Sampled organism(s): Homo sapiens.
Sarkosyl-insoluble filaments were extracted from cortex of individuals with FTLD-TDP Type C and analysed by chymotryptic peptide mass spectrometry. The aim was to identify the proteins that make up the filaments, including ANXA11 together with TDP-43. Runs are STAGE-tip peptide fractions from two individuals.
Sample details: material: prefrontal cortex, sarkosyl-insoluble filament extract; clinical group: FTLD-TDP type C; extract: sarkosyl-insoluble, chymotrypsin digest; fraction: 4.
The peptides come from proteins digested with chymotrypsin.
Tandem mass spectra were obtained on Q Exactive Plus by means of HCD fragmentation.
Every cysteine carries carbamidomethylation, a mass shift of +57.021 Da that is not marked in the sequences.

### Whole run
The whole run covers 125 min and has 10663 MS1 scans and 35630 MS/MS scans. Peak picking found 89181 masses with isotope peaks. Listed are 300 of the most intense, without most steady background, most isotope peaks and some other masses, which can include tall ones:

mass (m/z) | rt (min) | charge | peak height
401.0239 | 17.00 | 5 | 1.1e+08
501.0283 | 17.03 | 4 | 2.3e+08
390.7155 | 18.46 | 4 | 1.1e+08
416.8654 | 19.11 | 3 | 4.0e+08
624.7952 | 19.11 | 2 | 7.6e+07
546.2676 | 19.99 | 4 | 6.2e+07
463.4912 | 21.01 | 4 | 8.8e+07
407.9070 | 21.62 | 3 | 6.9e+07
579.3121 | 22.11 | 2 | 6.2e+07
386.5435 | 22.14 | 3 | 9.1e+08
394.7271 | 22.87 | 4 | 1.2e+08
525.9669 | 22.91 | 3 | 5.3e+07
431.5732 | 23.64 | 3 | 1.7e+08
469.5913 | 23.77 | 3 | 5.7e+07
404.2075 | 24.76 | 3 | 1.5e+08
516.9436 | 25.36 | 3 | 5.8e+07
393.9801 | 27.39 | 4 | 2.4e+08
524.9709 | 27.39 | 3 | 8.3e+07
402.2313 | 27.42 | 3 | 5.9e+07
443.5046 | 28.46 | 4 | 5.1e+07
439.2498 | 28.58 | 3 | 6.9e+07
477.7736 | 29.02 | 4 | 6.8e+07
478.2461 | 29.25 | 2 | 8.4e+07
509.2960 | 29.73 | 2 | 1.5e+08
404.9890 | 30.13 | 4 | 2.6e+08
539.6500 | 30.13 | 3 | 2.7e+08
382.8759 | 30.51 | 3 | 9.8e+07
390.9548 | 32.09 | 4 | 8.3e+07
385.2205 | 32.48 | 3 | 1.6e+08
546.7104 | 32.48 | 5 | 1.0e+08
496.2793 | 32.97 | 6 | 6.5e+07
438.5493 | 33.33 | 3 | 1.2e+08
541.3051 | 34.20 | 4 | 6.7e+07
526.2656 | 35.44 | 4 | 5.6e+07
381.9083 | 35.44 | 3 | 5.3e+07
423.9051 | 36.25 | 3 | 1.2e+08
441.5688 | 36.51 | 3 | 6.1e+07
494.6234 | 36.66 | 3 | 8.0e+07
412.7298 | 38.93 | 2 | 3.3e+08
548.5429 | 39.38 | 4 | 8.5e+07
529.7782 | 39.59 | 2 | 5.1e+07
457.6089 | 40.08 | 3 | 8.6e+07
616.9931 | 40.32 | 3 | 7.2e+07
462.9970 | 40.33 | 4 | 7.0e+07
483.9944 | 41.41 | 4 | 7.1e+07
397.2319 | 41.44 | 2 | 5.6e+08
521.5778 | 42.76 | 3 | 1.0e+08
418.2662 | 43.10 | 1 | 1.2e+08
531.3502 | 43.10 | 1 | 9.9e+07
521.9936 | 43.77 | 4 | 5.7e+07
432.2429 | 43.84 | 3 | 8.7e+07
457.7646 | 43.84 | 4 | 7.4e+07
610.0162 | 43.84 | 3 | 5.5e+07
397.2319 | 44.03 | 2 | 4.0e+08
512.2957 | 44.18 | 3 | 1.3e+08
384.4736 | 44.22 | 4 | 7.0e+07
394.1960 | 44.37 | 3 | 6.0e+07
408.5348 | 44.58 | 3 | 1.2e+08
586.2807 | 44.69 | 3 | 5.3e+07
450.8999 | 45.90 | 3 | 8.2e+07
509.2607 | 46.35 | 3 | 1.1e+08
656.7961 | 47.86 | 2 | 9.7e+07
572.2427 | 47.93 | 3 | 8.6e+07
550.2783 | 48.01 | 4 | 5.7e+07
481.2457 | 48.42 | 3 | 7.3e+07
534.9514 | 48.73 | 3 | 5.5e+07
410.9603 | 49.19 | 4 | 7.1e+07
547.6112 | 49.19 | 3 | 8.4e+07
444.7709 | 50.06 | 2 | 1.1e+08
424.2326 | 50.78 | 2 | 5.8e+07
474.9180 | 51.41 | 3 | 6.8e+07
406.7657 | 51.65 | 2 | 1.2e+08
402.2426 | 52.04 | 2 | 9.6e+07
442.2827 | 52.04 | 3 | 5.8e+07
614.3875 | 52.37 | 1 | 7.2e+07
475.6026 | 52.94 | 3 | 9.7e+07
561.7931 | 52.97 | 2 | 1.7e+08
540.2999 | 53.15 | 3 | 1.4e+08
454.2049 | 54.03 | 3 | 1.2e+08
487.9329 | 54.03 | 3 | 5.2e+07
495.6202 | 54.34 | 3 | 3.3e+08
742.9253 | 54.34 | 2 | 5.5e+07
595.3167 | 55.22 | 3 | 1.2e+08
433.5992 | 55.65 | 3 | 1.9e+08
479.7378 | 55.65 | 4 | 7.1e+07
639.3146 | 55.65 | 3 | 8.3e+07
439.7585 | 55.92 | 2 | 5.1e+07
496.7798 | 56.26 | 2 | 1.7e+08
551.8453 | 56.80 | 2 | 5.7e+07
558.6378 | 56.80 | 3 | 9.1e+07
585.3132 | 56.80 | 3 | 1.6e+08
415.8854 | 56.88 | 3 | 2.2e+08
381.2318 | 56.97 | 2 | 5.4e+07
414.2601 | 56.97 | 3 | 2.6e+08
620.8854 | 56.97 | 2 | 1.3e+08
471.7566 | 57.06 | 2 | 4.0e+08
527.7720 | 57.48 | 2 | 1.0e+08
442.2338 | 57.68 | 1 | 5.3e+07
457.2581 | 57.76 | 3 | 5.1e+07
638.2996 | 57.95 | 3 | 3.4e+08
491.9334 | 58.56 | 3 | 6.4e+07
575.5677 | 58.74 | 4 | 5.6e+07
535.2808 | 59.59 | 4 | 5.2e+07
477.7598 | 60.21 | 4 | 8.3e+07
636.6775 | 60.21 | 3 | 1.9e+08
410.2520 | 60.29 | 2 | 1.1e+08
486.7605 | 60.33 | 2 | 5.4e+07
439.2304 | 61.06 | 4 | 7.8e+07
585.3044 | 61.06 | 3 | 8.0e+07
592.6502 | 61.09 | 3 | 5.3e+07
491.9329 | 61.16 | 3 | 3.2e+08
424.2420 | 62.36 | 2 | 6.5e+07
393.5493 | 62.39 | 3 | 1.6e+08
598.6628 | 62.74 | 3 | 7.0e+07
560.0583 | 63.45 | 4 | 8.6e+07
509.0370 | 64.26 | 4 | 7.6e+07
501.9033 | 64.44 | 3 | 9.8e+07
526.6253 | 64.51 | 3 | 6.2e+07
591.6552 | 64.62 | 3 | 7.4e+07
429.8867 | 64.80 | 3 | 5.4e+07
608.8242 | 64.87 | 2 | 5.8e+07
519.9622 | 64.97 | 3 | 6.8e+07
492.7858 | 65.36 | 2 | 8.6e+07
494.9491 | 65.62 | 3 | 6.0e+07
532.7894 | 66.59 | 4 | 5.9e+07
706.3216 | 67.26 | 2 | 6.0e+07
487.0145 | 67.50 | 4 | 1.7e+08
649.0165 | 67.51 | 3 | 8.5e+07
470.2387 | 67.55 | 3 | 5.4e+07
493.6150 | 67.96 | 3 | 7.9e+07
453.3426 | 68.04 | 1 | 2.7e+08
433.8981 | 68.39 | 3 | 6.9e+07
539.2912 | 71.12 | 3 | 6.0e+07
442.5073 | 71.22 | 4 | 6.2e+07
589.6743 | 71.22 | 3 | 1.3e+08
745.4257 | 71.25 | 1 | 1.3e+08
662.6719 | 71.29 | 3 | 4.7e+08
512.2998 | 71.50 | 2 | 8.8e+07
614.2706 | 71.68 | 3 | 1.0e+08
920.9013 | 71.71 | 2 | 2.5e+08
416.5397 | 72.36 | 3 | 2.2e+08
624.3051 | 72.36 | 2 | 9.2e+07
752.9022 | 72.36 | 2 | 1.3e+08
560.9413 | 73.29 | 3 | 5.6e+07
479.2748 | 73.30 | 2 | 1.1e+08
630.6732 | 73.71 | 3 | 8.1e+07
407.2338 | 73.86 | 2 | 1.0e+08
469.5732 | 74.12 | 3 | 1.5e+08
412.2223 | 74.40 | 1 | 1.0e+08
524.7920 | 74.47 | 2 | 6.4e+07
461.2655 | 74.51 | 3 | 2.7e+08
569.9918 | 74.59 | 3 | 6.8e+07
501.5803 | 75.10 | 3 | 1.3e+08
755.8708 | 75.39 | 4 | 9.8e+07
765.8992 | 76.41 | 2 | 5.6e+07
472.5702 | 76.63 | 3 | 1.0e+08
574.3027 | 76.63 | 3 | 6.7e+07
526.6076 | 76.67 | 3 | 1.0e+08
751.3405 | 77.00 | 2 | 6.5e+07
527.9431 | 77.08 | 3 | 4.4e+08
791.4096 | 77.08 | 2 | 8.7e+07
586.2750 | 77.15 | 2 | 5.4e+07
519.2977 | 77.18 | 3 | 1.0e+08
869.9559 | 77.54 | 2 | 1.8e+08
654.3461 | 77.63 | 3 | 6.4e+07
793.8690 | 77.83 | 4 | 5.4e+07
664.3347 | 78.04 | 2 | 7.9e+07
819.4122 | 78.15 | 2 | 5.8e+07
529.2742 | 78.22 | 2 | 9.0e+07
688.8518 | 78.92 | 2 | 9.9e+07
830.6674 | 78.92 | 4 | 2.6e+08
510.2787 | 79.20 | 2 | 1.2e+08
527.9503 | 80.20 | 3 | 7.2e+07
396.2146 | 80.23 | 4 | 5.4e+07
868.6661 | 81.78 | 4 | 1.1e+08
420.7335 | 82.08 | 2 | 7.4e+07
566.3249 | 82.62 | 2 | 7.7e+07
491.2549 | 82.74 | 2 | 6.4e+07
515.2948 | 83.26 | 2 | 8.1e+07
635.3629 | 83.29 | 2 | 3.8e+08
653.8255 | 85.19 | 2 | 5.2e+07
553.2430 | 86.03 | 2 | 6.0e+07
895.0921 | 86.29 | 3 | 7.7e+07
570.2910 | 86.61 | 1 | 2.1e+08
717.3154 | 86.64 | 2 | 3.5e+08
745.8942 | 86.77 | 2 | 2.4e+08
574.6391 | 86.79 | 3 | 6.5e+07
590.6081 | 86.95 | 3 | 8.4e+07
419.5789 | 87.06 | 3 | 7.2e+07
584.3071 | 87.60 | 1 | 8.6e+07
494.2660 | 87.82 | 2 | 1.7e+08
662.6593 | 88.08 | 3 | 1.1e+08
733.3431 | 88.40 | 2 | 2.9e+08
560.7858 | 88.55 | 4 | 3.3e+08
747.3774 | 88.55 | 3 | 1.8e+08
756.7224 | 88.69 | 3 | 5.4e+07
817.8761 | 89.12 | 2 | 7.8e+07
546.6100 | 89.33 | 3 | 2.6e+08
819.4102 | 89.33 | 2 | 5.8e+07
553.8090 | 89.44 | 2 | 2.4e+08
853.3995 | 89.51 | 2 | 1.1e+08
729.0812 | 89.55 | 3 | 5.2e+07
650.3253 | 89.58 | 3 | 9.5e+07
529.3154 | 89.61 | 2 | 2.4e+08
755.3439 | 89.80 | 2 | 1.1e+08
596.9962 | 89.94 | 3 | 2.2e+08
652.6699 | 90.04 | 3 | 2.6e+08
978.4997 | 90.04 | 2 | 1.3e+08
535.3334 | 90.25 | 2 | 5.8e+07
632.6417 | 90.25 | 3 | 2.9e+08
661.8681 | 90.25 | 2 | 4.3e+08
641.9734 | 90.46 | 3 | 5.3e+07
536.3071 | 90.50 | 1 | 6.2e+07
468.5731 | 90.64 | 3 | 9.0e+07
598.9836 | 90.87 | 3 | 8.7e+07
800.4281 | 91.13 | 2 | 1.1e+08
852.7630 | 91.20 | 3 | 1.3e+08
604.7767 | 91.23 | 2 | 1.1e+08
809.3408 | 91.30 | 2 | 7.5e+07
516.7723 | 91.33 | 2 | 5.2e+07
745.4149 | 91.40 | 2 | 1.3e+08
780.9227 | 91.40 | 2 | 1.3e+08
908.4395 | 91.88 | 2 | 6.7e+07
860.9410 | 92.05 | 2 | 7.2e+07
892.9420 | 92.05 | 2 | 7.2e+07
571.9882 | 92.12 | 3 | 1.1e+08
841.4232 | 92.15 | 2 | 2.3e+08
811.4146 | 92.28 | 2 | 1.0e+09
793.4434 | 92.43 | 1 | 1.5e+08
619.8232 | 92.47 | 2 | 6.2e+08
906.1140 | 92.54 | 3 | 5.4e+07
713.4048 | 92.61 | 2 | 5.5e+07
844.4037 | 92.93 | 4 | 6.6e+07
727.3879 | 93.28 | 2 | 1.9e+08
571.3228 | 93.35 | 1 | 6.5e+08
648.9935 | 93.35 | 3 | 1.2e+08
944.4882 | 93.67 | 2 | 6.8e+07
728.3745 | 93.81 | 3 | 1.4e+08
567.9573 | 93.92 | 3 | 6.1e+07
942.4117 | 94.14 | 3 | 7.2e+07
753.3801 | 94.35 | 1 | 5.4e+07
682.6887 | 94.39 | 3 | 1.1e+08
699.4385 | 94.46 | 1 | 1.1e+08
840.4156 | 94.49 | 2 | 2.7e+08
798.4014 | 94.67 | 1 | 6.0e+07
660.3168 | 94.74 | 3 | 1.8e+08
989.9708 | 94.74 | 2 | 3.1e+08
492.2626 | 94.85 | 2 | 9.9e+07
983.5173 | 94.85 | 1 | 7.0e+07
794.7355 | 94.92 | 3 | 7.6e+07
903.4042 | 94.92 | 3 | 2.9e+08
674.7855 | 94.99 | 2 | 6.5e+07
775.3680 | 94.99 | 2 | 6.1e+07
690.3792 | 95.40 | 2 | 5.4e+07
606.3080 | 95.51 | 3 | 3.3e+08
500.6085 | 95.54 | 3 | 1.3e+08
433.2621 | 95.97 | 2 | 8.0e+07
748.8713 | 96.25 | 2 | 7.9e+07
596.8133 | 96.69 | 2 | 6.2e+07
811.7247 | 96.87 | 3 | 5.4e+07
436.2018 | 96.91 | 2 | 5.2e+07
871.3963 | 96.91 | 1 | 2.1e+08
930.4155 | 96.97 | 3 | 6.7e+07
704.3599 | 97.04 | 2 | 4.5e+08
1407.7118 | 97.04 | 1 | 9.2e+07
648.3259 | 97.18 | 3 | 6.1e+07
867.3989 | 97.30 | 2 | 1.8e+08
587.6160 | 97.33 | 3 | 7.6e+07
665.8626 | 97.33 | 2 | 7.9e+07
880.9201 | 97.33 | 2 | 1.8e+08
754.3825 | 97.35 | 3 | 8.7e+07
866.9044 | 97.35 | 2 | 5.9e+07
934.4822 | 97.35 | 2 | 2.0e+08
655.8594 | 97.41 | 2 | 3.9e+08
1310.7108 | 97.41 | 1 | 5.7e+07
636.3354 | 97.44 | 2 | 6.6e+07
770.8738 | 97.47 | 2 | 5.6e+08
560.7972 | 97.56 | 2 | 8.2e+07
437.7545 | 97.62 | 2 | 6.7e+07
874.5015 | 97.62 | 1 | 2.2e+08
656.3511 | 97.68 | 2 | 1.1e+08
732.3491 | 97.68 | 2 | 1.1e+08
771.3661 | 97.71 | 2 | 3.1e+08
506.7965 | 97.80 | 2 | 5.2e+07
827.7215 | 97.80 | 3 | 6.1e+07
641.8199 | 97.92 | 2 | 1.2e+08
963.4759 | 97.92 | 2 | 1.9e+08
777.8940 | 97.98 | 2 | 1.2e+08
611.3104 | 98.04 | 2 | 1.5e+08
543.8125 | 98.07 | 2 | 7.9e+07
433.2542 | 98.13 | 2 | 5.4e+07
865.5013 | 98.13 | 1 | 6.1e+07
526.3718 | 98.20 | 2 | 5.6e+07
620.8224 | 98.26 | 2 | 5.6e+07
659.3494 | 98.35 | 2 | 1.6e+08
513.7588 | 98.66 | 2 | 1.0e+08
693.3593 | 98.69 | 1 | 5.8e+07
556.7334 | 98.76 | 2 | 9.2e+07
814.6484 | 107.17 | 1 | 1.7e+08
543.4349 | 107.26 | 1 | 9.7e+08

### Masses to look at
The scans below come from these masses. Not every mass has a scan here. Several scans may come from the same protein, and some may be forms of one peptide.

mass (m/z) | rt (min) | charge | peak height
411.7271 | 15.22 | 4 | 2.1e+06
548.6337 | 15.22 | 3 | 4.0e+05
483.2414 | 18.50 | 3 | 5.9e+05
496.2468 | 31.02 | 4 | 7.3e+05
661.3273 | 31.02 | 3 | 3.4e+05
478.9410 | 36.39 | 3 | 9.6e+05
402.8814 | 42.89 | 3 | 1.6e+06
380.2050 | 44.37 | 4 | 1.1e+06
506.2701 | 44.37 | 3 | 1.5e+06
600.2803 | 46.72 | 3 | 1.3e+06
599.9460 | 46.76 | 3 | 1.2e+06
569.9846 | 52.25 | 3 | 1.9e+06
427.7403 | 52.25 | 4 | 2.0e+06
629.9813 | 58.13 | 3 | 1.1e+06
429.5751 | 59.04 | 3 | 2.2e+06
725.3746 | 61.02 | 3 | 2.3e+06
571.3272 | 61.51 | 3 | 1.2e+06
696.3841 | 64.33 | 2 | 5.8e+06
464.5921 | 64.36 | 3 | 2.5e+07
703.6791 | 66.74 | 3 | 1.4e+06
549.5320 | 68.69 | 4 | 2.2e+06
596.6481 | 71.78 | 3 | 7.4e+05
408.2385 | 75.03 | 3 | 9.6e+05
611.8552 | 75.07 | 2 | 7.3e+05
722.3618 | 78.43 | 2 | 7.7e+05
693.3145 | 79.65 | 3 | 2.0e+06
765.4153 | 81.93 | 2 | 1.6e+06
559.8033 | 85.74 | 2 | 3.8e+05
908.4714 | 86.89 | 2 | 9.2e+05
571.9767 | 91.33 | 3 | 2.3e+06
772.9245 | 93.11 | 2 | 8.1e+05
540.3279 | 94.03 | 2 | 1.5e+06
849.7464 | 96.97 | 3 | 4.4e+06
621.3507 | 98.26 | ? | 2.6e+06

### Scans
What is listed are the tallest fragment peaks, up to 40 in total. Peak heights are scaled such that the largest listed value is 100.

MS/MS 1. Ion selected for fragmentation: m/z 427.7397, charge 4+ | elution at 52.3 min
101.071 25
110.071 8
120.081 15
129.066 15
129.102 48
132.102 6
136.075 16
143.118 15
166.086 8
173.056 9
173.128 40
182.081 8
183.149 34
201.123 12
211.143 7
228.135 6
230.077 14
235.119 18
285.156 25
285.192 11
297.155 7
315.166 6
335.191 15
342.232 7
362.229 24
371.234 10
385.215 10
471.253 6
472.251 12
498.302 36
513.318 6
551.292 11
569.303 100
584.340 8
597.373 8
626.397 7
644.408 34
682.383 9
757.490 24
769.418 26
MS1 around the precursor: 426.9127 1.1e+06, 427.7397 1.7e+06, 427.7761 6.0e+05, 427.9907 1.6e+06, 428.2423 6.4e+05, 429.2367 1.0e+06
Proposed sequence: GALKGAVDGGLSIPHSTK (confidence 90%)
Explained peaks: y5 569.303, y1-18 129.102, internal LS-28 173.128, b6 498.302, internal IP-28 183.149, b9 769.418, y5^2 285.156, a2 101.071, internal PH 235.119, y3 335.191, b2 129.066, internal DGG 230.077, y4 472.251, internal LS 201.123, y5-18 551.292, b9^2 385.215, y6 682.383, internal DG 173.056, b7 597.373, imm H 110.071, internal IP 211.143, y6^3 228.135, internal GGLS 315.166

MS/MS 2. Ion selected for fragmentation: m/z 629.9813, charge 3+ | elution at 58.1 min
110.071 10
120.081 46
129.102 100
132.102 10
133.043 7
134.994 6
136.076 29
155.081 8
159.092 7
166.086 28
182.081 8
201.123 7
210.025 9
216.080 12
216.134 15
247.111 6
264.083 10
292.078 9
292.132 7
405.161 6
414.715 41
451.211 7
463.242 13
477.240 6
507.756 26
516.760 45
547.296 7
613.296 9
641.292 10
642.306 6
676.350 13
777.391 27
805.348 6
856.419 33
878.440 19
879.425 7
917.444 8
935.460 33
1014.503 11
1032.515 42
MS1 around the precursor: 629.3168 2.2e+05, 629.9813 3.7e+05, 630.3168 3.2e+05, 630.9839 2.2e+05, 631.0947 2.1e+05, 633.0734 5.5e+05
Proposed sequence: SKSKDFYPGTTERVCL (confidence 99%)
Explained peaks: imm F 120.081, y9^2 516.760, y9 1032.515, y8 935.460, b7 856.419, imm Y 136.076, y6 777.391, y9-18^2 507.756, y7 878.440, b2 216.134, y5 676.350, y9-18 1014.503, y1 132.102, y8-18 917.444, internal PG 155.081, imm C(cam) 133.043, y4 547.296, y2 292.132, b8^2 477.240

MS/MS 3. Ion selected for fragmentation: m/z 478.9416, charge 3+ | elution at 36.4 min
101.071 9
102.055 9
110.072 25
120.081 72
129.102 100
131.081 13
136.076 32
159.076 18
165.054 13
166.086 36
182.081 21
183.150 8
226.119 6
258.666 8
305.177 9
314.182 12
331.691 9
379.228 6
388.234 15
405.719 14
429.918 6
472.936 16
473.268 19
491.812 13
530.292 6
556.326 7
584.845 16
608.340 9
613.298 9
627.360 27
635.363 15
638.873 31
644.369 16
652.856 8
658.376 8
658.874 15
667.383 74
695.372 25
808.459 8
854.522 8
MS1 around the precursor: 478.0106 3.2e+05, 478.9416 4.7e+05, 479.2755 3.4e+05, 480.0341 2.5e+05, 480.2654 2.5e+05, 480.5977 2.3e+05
Proposed sequence: TGARIQISKKGEF (confidence 99%)
Explained peaks: y12^2 667.383, imm F 120.081, y1 166.086, y11^2 638.873, b6 627.360, y6 695.372, precursor-17^3 473.268, b2 159.076, precursor-18^3 472.936, b12^2 635.363, y12-17^2 658.874, a2 131.081, b6^2 314.182, y5 608.340, b6-18^2 305.177, imm Q 101.071, imm E 102.055, y7 808.459, y12-18^2 658.376

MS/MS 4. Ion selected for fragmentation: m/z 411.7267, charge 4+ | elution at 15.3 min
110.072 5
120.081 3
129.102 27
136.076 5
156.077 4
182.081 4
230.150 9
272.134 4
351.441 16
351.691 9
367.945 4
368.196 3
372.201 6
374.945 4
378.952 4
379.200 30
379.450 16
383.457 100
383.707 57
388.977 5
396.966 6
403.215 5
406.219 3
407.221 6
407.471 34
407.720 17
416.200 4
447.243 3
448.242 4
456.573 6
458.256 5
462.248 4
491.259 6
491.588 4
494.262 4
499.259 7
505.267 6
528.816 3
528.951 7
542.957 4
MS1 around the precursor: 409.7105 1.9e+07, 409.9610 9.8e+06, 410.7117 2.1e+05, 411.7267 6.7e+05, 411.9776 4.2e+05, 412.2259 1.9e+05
Proposed sequence: RDRCKDRIQRQL (confidence 90%)
Explained peaks: precursor-17^4 407.471, precursor-17^4 iso1 407.720, precursor-18^4 407.221, y10^3 458.256, b10^3 462.248, b2 272.134, b6^2 416.200, y8^2 528.816, y9^3 406.219

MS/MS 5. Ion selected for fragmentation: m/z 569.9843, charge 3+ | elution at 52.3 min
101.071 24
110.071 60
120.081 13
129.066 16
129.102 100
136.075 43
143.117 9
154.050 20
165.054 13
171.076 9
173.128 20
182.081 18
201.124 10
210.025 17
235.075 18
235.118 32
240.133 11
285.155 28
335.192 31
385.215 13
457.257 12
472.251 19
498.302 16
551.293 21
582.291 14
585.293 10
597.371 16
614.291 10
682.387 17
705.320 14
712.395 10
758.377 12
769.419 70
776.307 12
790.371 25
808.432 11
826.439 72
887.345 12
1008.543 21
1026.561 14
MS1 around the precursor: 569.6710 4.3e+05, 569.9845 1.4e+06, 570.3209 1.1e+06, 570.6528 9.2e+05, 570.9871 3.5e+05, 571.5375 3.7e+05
Same neutral mass as scan 1, in a different charge state and at about the same time. Shared peaks include that scan's b6, b7, b9, b9^2, y3, y4, y5^2 and y6.
Proposed sequence: GALKGAVDGGLSIPHSTK (confidence 99%)
Explained peaks: y1-18 129.102, b10 826.439, b9 769.419, imm H 110.071, internal PH 235.118, y3 335.192, y5^2 285.155, a2 101.071, b12-18 1008.543, y5-18 551.293, internal LS-28 173.128, y4 472.251, y6 682.387, b2 129.066, b7 597.371, b6 498.302, b12 1026.561, b9^2 385.215, b10-18 808.432, internal LS 201.124, b8 712.395

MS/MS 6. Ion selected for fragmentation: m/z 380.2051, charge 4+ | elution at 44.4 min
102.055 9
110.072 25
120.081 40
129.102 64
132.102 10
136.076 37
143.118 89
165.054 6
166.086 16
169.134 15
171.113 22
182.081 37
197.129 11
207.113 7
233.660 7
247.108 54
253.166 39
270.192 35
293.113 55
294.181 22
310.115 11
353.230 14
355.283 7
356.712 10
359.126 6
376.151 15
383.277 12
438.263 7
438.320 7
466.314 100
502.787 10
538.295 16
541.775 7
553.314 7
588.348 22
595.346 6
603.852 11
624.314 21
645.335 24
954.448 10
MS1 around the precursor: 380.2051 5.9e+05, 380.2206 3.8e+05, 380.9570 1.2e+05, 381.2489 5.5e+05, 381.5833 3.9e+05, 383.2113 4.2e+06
Proposed sequence: VAVGDHASKQMVKF picked at isotope +1 (confidence 90%)
Explained peaks: a2 143.118, imm F 120.081, imm H 110.072, y2 294.181, b2 171.113, y11^2 624.314, y1 166.086, y9^2 538.295, internal GDH 310.115, y3^2 197.129

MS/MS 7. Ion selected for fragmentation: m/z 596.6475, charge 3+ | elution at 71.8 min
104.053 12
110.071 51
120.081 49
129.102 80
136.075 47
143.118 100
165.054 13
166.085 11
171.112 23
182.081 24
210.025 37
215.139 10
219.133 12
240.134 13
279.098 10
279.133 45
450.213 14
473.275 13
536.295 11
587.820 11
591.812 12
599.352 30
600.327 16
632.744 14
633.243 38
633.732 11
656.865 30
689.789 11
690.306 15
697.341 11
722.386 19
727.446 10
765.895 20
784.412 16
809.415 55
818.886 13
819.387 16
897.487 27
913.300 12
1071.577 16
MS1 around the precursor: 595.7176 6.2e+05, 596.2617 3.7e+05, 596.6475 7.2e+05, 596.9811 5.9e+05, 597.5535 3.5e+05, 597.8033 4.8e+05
Proposed sequence: GISSMIQSQEKPDRVL (confidence 99%)
Explained peaks: a2 143.118, y14^2 809.415, y11^2 656.865, y5 599.352, b2 171.112, y13^2 765.895, y12^2 722.386, y9 1071.577, y10^2 600.327, b3-18 240.134, imm M 104.053, y10-17^2 591.812, y9^2 536.295, y6 727.446

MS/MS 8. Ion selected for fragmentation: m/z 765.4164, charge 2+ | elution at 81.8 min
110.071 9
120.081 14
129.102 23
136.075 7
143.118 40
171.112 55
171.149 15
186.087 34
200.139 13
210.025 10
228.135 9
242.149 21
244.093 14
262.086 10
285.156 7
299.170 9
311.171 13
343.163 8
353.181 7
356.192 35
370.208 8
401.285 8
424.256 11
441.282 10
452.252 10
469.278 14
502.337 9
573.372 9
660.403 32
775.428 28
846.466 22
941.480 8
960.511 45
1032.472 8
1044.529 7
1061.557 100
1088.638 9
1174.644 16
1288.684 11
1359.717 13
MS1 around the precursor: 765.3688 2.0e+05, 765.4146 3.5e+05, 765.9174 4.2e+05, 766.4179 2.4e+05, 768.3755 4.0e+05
Proposed sequence: AVANITNADSATRLL (confidence 99%)
Explained peaks: y10 1061.557, b2 171.112, y9 960.511, a2 143.118, b4 356.192, internal AN 186.087, y6 660.403, y7 775.428, y8 846.466, b3 242.149, y11 1174.644, b5 469.278, y13 1359.717, internal NI-28 200.139, y12 1288.684, b5-17 452.252, a5 441.282, internal ANI 299.170, y5 573.372, internal NI 228.135, y4 502.337, y3 401.285, internal VAN 285.156, y10-17 1044.529

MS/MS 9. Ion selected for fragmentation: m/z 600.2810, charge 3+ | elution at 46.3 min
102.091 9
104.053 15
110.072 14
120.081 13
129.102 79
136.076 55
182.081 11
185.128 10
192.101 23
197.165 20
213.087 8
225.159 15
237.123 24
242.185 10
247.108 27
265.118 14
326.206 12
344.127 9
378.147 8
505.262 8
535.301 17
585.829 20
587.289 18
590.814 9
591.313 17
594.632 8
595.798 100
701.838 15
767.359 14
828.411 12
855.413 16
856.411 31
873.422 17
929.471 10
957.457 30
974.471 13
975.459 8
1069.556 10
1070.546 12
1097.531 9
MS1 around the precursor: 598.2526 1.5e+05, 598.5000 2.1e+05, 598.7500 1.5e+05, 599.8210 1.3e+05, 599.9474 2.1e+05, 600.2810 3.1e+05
Proposed sequence: YTMPDPRNPKQSNSY picked at isotope +1 (confidence 90%)
Explained peaks: y10^2 595.798, imm Y 136.076, b2-18 247.108, a2 237.123, y10-17^2 587.289, imm M 104.053, y12^2 701.838, b2 265.118, y13^2 767.359, y1 182.081, internal MPD 344.127, b3-18 378.147

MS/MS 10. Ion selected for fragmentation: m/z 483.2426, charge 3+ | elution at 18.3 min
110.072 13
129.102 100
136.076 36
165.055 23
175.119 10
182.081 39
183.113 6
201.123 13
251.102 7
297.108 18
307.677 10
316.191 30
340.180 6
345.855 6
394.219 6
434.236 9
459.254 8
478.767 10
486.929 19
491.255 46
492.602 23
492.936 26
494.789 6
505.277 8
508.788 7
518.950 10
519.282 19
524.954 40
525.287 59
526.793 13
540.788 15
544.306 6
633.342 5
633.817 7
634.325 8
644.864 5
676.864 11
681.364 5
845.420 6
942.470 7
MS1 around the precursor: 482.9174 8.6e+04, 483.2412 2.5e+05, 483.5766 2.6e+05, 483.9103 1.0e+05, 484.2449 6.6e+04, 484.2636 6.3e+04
Proposed sequence: RKHIM[+15.9949]GQNVADY (confidence 90%)
Explained peaks: b8^2 491.255, y1 182.081, imm Y 136.076, y2 297.108, b9^2 540.788, imm H 110.072, b7^2 434.236, b11^2 iso1 634.325, b11^2 633.817

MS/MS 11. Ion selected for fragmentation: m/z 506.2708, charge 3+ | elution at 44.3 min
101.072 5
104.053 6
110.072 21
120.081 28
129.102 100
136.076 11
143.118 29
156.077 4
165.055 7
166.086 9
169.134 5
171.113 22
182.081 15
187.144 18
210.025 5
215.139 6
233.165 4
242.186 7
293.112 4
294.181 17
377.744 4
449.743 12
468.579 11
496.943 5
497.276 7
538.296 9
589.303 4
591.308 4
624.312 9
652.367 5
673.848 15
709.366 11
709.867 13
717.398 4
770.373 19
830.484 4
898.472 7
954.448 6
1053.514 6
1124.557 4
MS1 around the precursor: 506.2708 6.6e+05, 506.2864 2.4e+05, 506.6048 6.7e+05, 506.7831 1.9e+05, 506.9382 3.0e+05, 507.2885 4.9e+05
Proposed sequence: VAVGDHASKQMVKF (confidence 98%)
Explained peaks: a2 143.118, imm F 120.081, b2 171.113, imm H 110.072, y2 294.181, y12^2 673.848, y13^2 iso1 709.867, y13^2 709.366, y11^2 624.312, y1 166.086, a3 242.186, imm M 104.053, imm Q 101.072, b11 1124.557

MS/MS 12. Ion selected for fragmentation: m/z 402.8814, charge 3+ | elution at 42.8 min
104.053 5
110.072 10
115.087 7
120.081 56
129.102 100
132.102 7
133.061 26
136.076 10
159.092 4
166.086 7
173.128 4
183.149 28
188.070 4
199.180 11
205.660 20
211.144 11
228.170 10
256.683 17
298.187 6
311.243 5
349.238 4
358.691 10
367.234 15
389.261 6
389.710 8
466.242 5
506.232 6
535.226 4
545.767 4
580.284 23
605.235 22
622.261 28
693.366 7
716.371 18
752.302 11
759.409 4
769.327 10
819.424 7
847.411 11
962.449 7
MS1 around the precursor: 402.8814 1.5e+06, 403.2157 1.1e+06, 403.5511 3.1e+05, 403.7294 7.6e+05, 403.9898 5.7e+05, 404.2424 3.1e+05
Proposed sequence: unassigned

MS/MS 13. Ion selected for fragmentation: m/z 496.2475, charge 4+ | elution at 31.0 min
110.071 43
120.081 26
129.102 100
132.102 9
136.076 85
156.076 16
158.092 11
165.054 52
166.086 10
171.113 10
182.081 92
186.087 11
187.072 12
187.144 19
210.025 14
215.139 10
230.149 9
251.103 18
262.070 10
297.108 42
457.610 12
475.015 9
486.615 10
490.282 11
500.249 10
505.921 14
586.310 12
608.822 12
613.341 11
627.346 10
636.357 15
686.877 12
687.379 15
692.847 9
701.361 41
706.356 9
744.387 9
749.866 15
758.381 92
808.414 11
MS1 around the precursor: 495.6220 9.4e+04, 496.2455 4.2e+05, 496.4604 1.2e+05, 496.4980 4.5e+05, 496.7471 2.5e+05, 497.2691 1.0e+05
Compared with scan 10, the neutral mass is about 534.25 Da heavier. Recurring here: scan 10's y1 and y2. Moved by the same mass, divided by the ion's charge: that scan's b7^2 to 701.361 (b12^2 here), b8^2 to 758.381 (b13^2 here).
Proposed sequence: NAEVHRKHIMGQNVADY (confidence 90%)
Explained peaks: y1 182.081, b13^2 758.381, imm Y 136.076, imm H 110.071, y2 297.108, b12^2 701.361, b13-17^2 749.866, b13^3 505.921, internal AD 187.072, b10^2 608.822, b2 186.087, a2 158.092, internal VA 171.113, b12-17^2 692.847

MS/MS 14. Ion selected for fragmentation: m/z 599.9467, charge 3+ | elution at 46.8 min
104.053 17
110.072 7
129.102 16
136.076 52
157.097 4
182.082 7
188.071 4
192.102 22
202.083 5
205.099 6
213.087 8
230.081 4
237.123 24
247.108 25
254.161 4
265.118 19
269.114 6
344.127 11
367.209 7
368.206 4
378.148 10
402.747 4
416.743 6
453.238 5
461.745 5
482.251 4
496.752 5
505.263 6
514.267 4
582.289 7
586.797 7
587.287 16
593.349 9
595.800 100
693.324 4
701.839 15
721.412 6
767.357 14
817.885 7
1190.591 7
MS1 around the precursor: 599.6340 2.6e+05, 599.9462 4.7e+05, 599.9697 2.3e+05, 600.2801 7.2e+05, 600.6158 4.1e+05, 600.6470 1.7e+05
Proposed sequence: YTMPDPRNPKQSNSY (confidence 90%)
Explained peaks: y10^2 595.800, imm Y 136.076, b2-18 247.108, a2 237.123, b2 265.118, imm M 104.053, y10-17^2 587.287, y12^2 701.839, y13^2 767.357, internal MPD 344.127, b3-18 378.148, internal PRNPK 593.349, internal PD 213.087, y10-18^2 586.797, y1 182.082, y14^2 817.885, y10 1190.591, internal PRNPKQ 721.412, y2 269.114, internal SN 202.083, internal PRN 368.206, internal PR 254.161, y12-17^2 693.324

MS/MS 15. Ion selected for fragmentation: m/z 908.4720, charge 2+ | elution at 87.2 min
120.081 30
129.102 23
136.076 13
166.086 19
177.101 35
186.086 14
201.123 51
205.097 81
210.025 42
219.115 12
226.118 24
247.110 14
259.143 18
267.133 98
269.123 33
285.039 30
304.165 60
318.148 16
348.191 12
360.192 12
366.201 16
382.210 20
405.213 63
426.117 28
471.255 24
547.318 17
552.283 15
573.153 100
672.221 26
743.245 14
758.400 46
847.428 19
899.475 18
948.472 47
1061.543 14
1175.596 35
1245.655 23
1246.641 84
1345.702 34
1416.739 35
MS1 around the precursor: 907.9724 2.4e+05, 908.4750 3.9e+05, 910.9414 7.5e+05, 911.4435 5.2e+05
Proposed sequence: NATLAVANITNADSATRL (confidence 90%)
Explained peaks: y12 1246.641, y9 948.472, y11 1175.596, y14 1416.739, y13 1345.702, b3-18 269.123, b5 471.255, b4-18 382.210, y8 847.428, precursor-18^2 899.475, y5 547.318, b2 186.086

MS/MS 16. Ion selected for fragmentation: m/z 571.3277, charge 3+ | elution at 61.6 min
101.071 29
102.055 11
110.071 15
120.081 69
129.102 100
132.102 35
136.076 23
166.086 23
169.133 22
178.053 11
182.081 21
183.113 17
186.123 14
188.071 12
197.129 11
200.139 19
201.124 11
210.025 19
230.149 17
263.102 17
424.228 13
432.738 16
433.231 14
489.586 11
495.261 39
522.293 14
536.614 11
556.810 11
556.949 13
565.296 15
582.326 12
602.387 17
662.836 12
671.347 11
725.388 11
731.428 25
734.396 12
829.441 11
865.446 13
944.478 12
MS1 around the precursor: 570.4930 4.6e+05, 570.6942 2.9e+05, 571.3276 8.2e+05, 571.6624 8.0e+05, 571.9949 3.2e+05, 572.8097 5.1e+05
Proposed sequence: QVKLGNQNVETKQLL (confidence 90%)
Explained peaks: y1 132.102, a1 101.071, y6 731.428, a2 200.139, y5 602.387, b8-18^2 432.738, b8-17^2 433.231, b8-17 865.446, b13^2 734.396, b13-18^2 725.388, imm E 102.055

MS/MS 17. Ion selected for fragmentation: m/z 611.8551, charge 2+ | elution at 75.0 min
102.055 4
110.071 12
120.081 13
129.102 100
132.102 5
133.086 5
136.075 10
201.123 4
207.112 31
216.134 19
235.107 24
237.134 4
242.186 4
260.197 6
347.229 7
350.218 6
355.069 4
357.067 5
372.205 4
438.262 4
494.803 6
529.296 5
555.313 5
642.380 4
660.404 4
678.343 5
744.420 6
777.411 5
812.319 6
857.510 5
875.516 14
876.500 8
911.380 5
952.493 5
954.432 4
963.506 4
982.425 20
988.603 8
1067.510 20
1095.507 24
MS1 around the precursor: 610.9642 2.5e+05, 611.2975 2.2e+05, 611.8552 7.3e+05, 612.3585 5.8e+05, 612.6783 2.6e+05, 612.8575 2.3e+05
Proposed sequence: SFISKDVVSKL (confidence 99%)
Explained peaks: a2 207.112, b2 235.107, y8 875.516, imm F 120.081, y9 988.603, y3 347.229, y9^2 494.803, y2 260.197, b7 777.411, y8-18 857.510, y1 132.102, b6 678.343, b9 963.506, y6-18 642.380, y2-18 242.186, y8^2 438.262

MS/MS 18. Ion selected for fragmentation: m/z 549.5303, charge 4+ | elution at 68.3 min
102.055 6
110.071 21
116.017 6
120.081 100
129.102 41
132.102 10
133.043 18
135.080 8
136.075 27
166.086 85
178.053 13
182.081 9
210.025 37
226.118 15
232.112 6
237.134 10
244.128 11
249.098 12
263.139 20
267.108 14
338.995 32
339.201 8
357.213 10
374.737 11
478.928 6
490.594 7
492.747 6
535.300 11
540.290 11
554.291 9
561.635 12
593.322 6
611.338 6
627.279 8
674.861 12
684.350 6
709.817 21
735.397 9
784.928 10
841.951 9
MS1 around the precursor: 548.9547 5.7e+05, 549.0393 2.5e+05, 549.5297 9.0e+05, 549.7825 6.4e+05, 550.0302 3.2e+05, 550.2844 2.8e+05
Proposed sequence: unknown

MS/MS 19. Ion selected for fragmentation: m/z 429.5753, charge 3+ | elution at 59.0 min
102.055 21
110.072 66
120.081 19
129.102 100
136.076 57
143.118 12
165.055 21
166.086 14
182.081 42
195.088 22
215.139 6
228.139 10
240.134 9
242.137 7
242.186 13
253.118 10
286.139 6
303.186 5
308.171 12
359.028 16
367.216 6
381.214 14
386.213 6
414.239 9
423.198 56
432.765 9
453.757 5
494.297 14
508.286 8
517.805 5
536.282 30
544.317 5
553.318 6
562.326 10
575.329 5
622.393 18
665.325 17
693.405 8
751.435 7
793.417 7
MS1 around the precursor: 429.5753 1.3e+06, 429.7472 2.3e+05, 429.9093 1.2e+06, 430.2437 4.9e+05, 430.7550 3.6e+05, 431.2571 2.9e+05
Proposed sequence: HGIDLEKIKAY (confidence 99%)
Explained peaks: imm H 110.072, imm Y 136.076, b4 423.198, y1 182.081, b5 536.282, b2 195.088, imm E 102.055, y5 622.393, b6 665.325, y3 381.214, y4 494.297, internal KI 242.186, b3 308.171, y2 253.118, y7^2 432.765, a5 508.286, b7 793.417, y6 751.435, b10^2 553.318, y6-18^2 367.216, internal GID 286.139, b8^2 453.757, b9^2 517.805, y5-17^2 303.186, y10^2 575.329, b10-18^2 544.317

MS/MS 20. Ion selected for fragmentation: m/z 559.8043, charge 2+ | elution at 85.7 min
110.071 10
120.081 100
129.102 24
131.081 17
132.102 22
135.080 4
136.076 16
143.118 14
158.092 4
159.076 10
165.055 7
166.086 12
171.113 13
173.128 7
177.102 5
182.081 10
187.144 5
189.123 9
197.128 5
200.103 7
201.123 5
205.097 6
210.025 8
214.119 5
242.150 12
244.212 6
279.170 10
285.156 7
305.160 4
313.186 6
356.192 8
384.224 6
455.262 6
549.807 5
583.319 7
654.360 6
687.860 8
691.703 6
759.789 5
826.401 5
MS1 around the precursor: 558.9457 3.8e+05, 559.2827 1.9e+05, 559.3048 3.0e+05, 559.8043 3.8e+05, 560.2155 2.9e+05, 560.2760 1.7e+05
Proposed sequence: VAAAAAAGAAGGFL picked at isotope +1 (confidence 99%)
Explained peaks: imm F 120.081, y1 132.102, a2 143.118, b2 171.113, b3 242.150, y2 279.170, b8 583.319, internal AAG 200.103, internal AAAA 285.156, b5 384.224, b9 654.360, b4 313.186, internal GF 205.097, b6 455.262, internal GF-28 177.102, internal AAA 214.119

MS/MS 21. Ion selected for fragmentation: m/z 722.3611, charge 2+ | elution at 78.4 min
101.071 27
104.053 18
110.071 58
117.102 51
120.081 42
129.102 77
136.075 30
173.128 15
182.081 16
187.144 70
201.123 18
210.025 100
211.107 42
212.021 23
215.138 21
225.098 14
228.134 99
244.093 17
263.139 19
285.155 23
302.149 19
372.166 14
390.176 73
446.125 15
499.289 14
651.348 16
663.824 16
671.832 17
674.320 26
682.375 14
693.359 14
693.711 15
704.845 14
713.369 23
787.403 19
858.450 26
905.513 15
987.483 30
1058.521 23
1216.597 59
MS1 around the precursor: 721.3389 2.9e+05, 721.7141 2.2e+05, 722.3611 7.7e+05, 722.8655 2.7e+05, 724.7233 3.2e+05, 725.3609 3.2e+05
Proposed sequence: VQGTAEALNAVHSF (confidence 99%)
Explained peaks: b2 228.134, y3 390.176, y12 1216.597, imm H 110.071, imm F 120.081, b2-17 211.107, y9 987.483, imm Q 101.071, y8 858.450, y6 674.320, y10 1058.521, precursor-18^2 713.369, b3 285.155, y7 787.403, y13-18^2 663.824, internal HS 225.098, y3-18 372.166

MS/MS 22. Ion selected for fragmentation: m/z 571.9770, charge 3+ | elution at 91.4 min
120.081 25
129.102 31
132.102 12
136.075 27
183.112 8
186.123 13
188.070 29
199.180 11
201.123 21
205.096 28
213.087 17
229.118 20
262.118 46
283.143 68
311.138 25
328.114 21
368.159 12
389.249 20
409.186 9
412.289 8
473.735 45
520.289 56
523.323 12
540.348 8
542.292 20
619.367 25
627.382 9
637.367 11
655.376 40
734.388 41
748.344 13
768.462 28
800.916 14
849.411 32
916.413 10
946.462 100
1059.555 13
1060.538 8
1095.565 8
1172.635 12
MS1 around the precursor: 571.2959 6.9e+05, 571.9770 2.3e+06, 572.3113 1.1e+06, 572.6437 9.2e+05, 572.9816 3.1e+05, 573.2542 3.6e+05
Proposed sequence: IDQGKLIPDDVMTRL (confidence 99%)
Explained peaks: y8 946.462, y4 520.289, y8^2 473.735, y6 734.388, b6 655.376, y7 849.411, b7 768.462, a2 201.123, internal PDD 328.114, b5 542.292, b2 229.118, y3 389.249, internal PD 213.087, y14^2 800.916, y9 1059.555, y3-18^2 186.123, y1 132.102, y10 1172.635, b6-18 637.367, a6 627.382, b10 1095.565, internal GKLI 412.289

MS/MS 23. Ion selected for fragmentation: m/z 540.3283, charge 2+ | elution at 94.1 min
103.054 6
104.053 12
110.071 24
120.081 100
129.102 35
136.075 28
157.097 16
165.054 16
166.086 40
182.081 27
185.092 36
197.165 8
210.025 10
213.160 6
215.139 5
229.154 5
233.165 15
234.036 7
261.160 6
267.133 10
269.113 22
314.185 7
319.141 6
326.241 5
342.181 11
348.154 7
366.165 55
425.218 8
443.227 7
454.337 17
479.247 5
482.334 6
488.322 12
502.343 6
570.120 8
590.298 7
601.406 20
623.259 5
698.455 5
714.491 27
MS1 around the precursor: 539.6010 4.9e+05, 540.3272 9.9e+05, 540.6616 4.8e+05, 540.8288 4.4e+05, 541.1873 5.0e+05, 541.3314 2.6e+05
Proposed sequence: FLKVLIPSY (confidence 99%)
Explained peaks: imm F 120.081, y3 366.165, internal PS 185.092, imm Y 136.075, b6 714.491, y1 182.081, y2 269.113, b5 601.406, internal LKVL 454.337, internal PS-28 157.097, a2 233.165, b4 488.322, y3-18 348.154, internal VL 213.160, b2 261.160, internal VLI 326.241, y4 479.247

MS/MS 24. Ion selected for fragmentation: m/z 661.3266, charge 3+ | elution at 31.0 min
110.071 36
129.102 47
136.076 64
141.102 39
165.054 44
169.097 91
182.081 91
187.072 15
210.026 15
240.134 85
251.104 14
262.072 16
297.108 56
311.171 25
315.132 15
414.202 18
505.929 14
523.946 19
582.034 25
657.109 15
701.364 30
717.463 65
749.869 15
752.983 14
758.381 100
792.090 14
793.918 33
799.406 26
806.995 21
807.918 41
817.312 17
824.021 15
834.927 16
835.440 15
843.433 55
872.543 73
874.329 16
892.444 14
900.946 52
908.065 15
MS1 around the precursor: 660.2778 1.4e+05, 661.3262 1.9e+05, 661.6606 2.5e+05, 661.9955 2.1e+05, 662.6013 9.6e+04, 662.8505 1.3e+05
The same neutral mass as scan 13, at another charge and at about the same time. The peaks in common include that scan's b12^2, b13^2, y1 and y2.
Proposed sequence: NAEVHRKHIMGQNVADY (confidence 99%)
Explained peaks: b13^2 758.381, y1 182.081, imm Y 136.076, y2 297.108, b15^2 843.433, b16^2 900.946, b14^2 807.918, imm H 110.071, b12^2 701.364, b14-17^2 799.406, b4 414.202, b15-17^2 834.927, internal AD 187.072, b13-17^2 749.869, b3 315.132, b7 835.440, b16-17^2 892.444

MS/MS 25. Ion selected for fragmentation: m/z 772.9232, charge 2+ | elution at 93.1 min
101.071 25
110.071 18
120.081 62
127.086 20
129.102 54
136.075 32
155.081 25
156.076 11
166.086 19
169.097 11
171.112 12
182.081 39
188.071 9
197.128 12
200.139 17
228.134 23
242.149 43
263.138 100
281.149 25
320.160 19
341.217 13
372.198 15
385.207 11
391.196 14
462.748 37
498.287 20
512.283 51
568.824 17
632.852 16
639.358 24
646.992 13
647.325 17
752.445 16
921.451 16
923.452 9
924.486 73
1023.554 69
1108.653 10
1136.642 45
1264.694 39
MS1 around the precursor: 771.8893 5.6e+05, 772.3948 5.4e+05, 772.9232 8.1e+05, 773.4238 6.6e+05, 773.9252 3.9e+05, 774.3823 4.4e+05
Proposed sequence: SQRPAVIGDVLQVY (confidence 99%)
Explained peaks: y2-18 263.138, b9 924.486, b10 1023.554, b10^2 512.283, b11 1136.642, internal LQ 242.149, y1 182.081, b12 1264.694, b9^2 462.748, imm Y 136.075, imm Q 101.071, y2 281.149, b6 639.358, internal QV 228.134, b11^2 568.824, internal QV-28 200.139, b7 752.445, b12^2 632.852, b3 372.198, y3-18 391.196, internal VLQ 341.217, internal AV 171.112, internal PA 169.097, internal VIGD 385.207

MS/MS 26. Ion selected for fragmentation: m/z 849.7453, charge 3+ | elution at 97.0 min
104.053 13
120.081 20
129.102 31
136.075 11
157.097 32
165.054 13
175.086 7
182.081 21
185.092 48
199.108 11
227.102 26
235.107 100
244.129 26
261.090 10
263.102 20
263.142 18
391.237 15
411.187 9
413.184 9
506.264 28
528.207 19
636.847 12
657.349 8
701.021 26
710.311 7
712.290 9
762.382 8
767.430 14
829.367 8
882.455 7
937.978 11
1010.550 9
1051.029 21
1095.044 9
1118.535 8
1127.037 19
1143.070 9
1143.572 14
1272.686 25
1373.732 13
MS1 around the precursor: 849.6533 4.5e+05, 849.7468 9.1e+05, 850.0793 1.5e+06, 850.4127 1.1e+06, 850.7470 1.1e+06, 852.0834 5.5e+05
Proposed sequence: METSAKTASNVEEAFINTAKEIY (confidence 60%); alternatively DFPAGM[+15.9949]LCATTGWGKTKYNALKT (confidence 5%)
Different peptides fit this precursor.
Explained peaks (top candidate): y1 182.081, imm F 120.081, b21^2 1127.037, imm M 104.053, imm Y 136.075, b2 261.090, b21-17^2 1118.535

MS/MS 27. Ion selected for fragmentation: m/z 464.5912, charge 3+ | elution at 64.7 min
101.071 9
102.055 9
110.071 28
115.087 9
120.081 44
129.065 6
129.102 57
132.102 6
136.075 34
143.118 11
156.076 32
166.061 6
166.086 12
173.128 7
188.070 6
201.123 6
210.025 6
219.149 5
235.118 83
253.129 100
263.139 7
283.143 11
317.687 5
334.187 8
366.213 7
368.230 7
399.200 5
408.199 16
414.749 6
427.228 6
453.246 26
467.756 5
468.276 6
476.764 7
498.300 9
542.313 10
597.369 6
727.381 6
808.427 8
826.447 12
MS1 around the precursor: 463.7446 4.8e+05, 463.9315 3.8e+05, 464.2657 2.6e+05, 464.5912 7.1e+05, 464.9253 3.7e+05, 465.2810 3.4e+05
Against scan 1, this peptide measures about 316.18 Da lighter. The peaks in common include scan 1's b2, b6 and b7. Moved by the same mass: that scan's y4 to 156.076 (y1 here), y5 to 253.129 (y2 here), y6 to 366.213 (y3 here).
Proposed sequence: GALKGAVDGGLSIPH (confidence 99%)
Explained peaks: y2 253.129, y2-18 235.118, y1 156.076, imm H 110.071, y4 453.246, b10 826.447, b6 498.300, a2 101.071, b10-18 808.427, y3 366.213, b2 129.065, b7 597.369

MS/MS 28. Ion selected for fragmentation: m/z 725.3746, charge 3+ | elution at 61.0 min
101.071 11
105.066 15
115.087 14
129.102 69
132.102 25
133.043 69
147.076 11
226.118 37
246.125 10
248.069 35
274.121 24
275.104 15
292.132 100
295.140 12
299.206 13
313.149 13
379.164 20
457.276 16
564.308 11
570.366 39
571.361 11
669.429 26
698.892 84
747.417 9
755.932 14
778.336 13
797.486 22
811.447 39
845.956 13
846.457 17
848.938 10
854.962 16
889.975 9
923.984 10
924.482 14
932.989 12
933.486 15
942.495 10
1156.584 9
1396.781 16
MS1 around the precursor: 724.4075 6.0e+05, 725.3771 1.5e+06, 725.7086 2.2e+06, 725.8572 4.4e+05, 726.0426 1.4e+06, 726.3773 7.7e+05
Proposed sequence: KAVSAIVQKVQEDPQSSSCL (confidence 99%)
Explained peaks: y2 292.132, b13^2 698.892, imm C(cam) 133.043, b15^2 811.447, internal PQ 226.118, internal SC 248.069, b7 669.429, y1 132.102, y2-18 274.121, b8 797.486, y3 379.164, b16-17^2 846.457, b16^2 854.962, b13 1396.781, b5 457.276, b18-17^2 933.486, internal PQS 313.149, b16-18^2 845.956, b3 299.206, y7 778.336, internal PQS-18 295.140, b18-18^2 932.989, imm Q 101.071, b14^2 747.417

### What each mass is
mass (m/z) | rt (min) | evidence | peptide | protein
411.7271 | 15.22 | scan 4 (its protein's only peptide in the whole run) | RDRCKDRIQRQL | STX1B (rests on one peptide)
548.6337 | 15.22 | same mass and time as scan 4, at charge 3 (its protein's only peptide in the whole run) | RDRCKDRIQRQL | STX1B (rests on one peptide)
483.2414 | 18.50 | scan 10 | RKHIM[+15.9949]GQNVADY | RPL5
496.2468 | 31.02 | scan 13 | NAEVHRKHIMGQNVADY | RPL5
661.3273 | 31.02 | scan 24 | NAEVHRKHIMGQNVADY | RPL5
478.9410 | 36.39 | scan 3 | TGARIQISKKGEF | NOVA2 (or a close relative)
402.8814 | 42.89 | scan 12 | no label | -
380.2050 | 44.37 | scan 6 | VAVGDHASKQMVKF picked at isotope +1 | DARS1
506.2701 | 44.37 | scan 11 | VAVGDHASKQMVKF | DARS1
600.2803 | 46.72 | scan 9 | YTMPDPRNPKQSNSY picked at isotope +1 | DARS1
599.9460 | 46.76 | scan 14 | YTMPDPRNPKQSNSY | DARS1
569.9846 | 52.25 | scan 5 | GALKGAVDGGLSIPHSTK | RPL5
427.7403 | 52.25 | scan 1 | GALKGAVDGGLSIPHSTK | RPL5
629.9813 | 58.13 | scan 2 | SKSKDFYPGTTERVCL | NOVA2 (or a close relative)
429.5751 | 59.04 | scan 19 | HGIDLEKIKAY | DARS1
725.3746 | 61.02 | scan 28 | KAVSAIVQKVQEDPQSSSCL | NOVA2
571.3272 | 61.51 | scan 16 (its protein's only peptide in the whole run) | QVKLGNQNVETKQLL | MAIP1 (rests on one peptide)
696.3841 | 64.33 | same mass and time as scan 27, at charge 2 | GALKGAVDGGLSIPH | RPL5
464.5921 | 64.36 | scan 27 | GALKGAVDGGLSIPH | RPL5
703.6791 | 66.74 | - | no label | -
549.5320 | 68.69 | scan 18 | no label | -
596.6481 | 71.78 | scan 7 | GISSMIQSQEKPDRVL | DARS1
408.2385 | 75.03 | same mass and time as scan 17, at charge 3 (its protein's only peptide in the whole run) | SFISKDVVSKL | CPTP (rests on one peptide)
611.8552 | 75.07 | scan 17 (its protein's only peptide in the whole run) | SFISKDVVSKL | CPTP (rests on one peptide)
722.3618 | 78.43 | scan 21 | VQGTAEALNAVHSF | NOVA2
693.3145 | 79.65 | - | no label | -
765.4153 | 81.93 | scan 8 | AVANITNADSATRLL | STOM
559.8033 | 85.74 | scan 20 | VAAAAAAGAAGGFL picked at isotope +1 | NOVA2
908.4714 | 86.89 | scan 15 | NATLAVANITNADSATRL | STOM
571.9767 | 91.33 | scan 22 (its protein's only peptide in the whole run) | IDQGKLIPDDVMTRL | AK3 (rests on one peptide)
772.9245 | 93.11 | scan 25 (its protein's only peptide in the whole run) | SQRPAVIGDVLQVY | DDX50 (rests on one peptide)
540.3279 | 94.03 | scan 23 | FLKVLIPSY | NOVA2 (or a close relative)
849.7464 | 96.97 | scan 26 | METSAKTASNVEEAFINTAKEIY (uncertain) | RAB2A, if the peptide is right
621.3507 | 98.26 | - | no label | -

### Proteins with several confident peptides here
- Scans 1, 5, 10, 13, 24 and 27: 4 peptides of Large ribosomal subunit protein uL18 (RPL5, P46777). These scans cover residues 161-178 and 191-207 of its 297 residues.
- Scans 2, 3, 20, 21, 23 and 28: 6 peptides of RNA-binding protein Nova-2 (NOVA2, Q9UNW9). These scans cover residues 34-42, 69-98, 191-210, 382-395 and 436-448 of its 492 residues. 3 of the peptides could also come from a close relative.
- Scans 6, 7, 9, 11, 14 and 19: 4 peptides of Aspartate--tRNA ligase, cytoplasmic (DARS1, P14868). These scans cover residues 30-45, 91-104, 402-416 and 445-455 of its 501 residues.
- Scans 8 and 15: 2 peptides of Stomatin (STOM, P27105). These scans cover residues 128-146 of its 288 residues.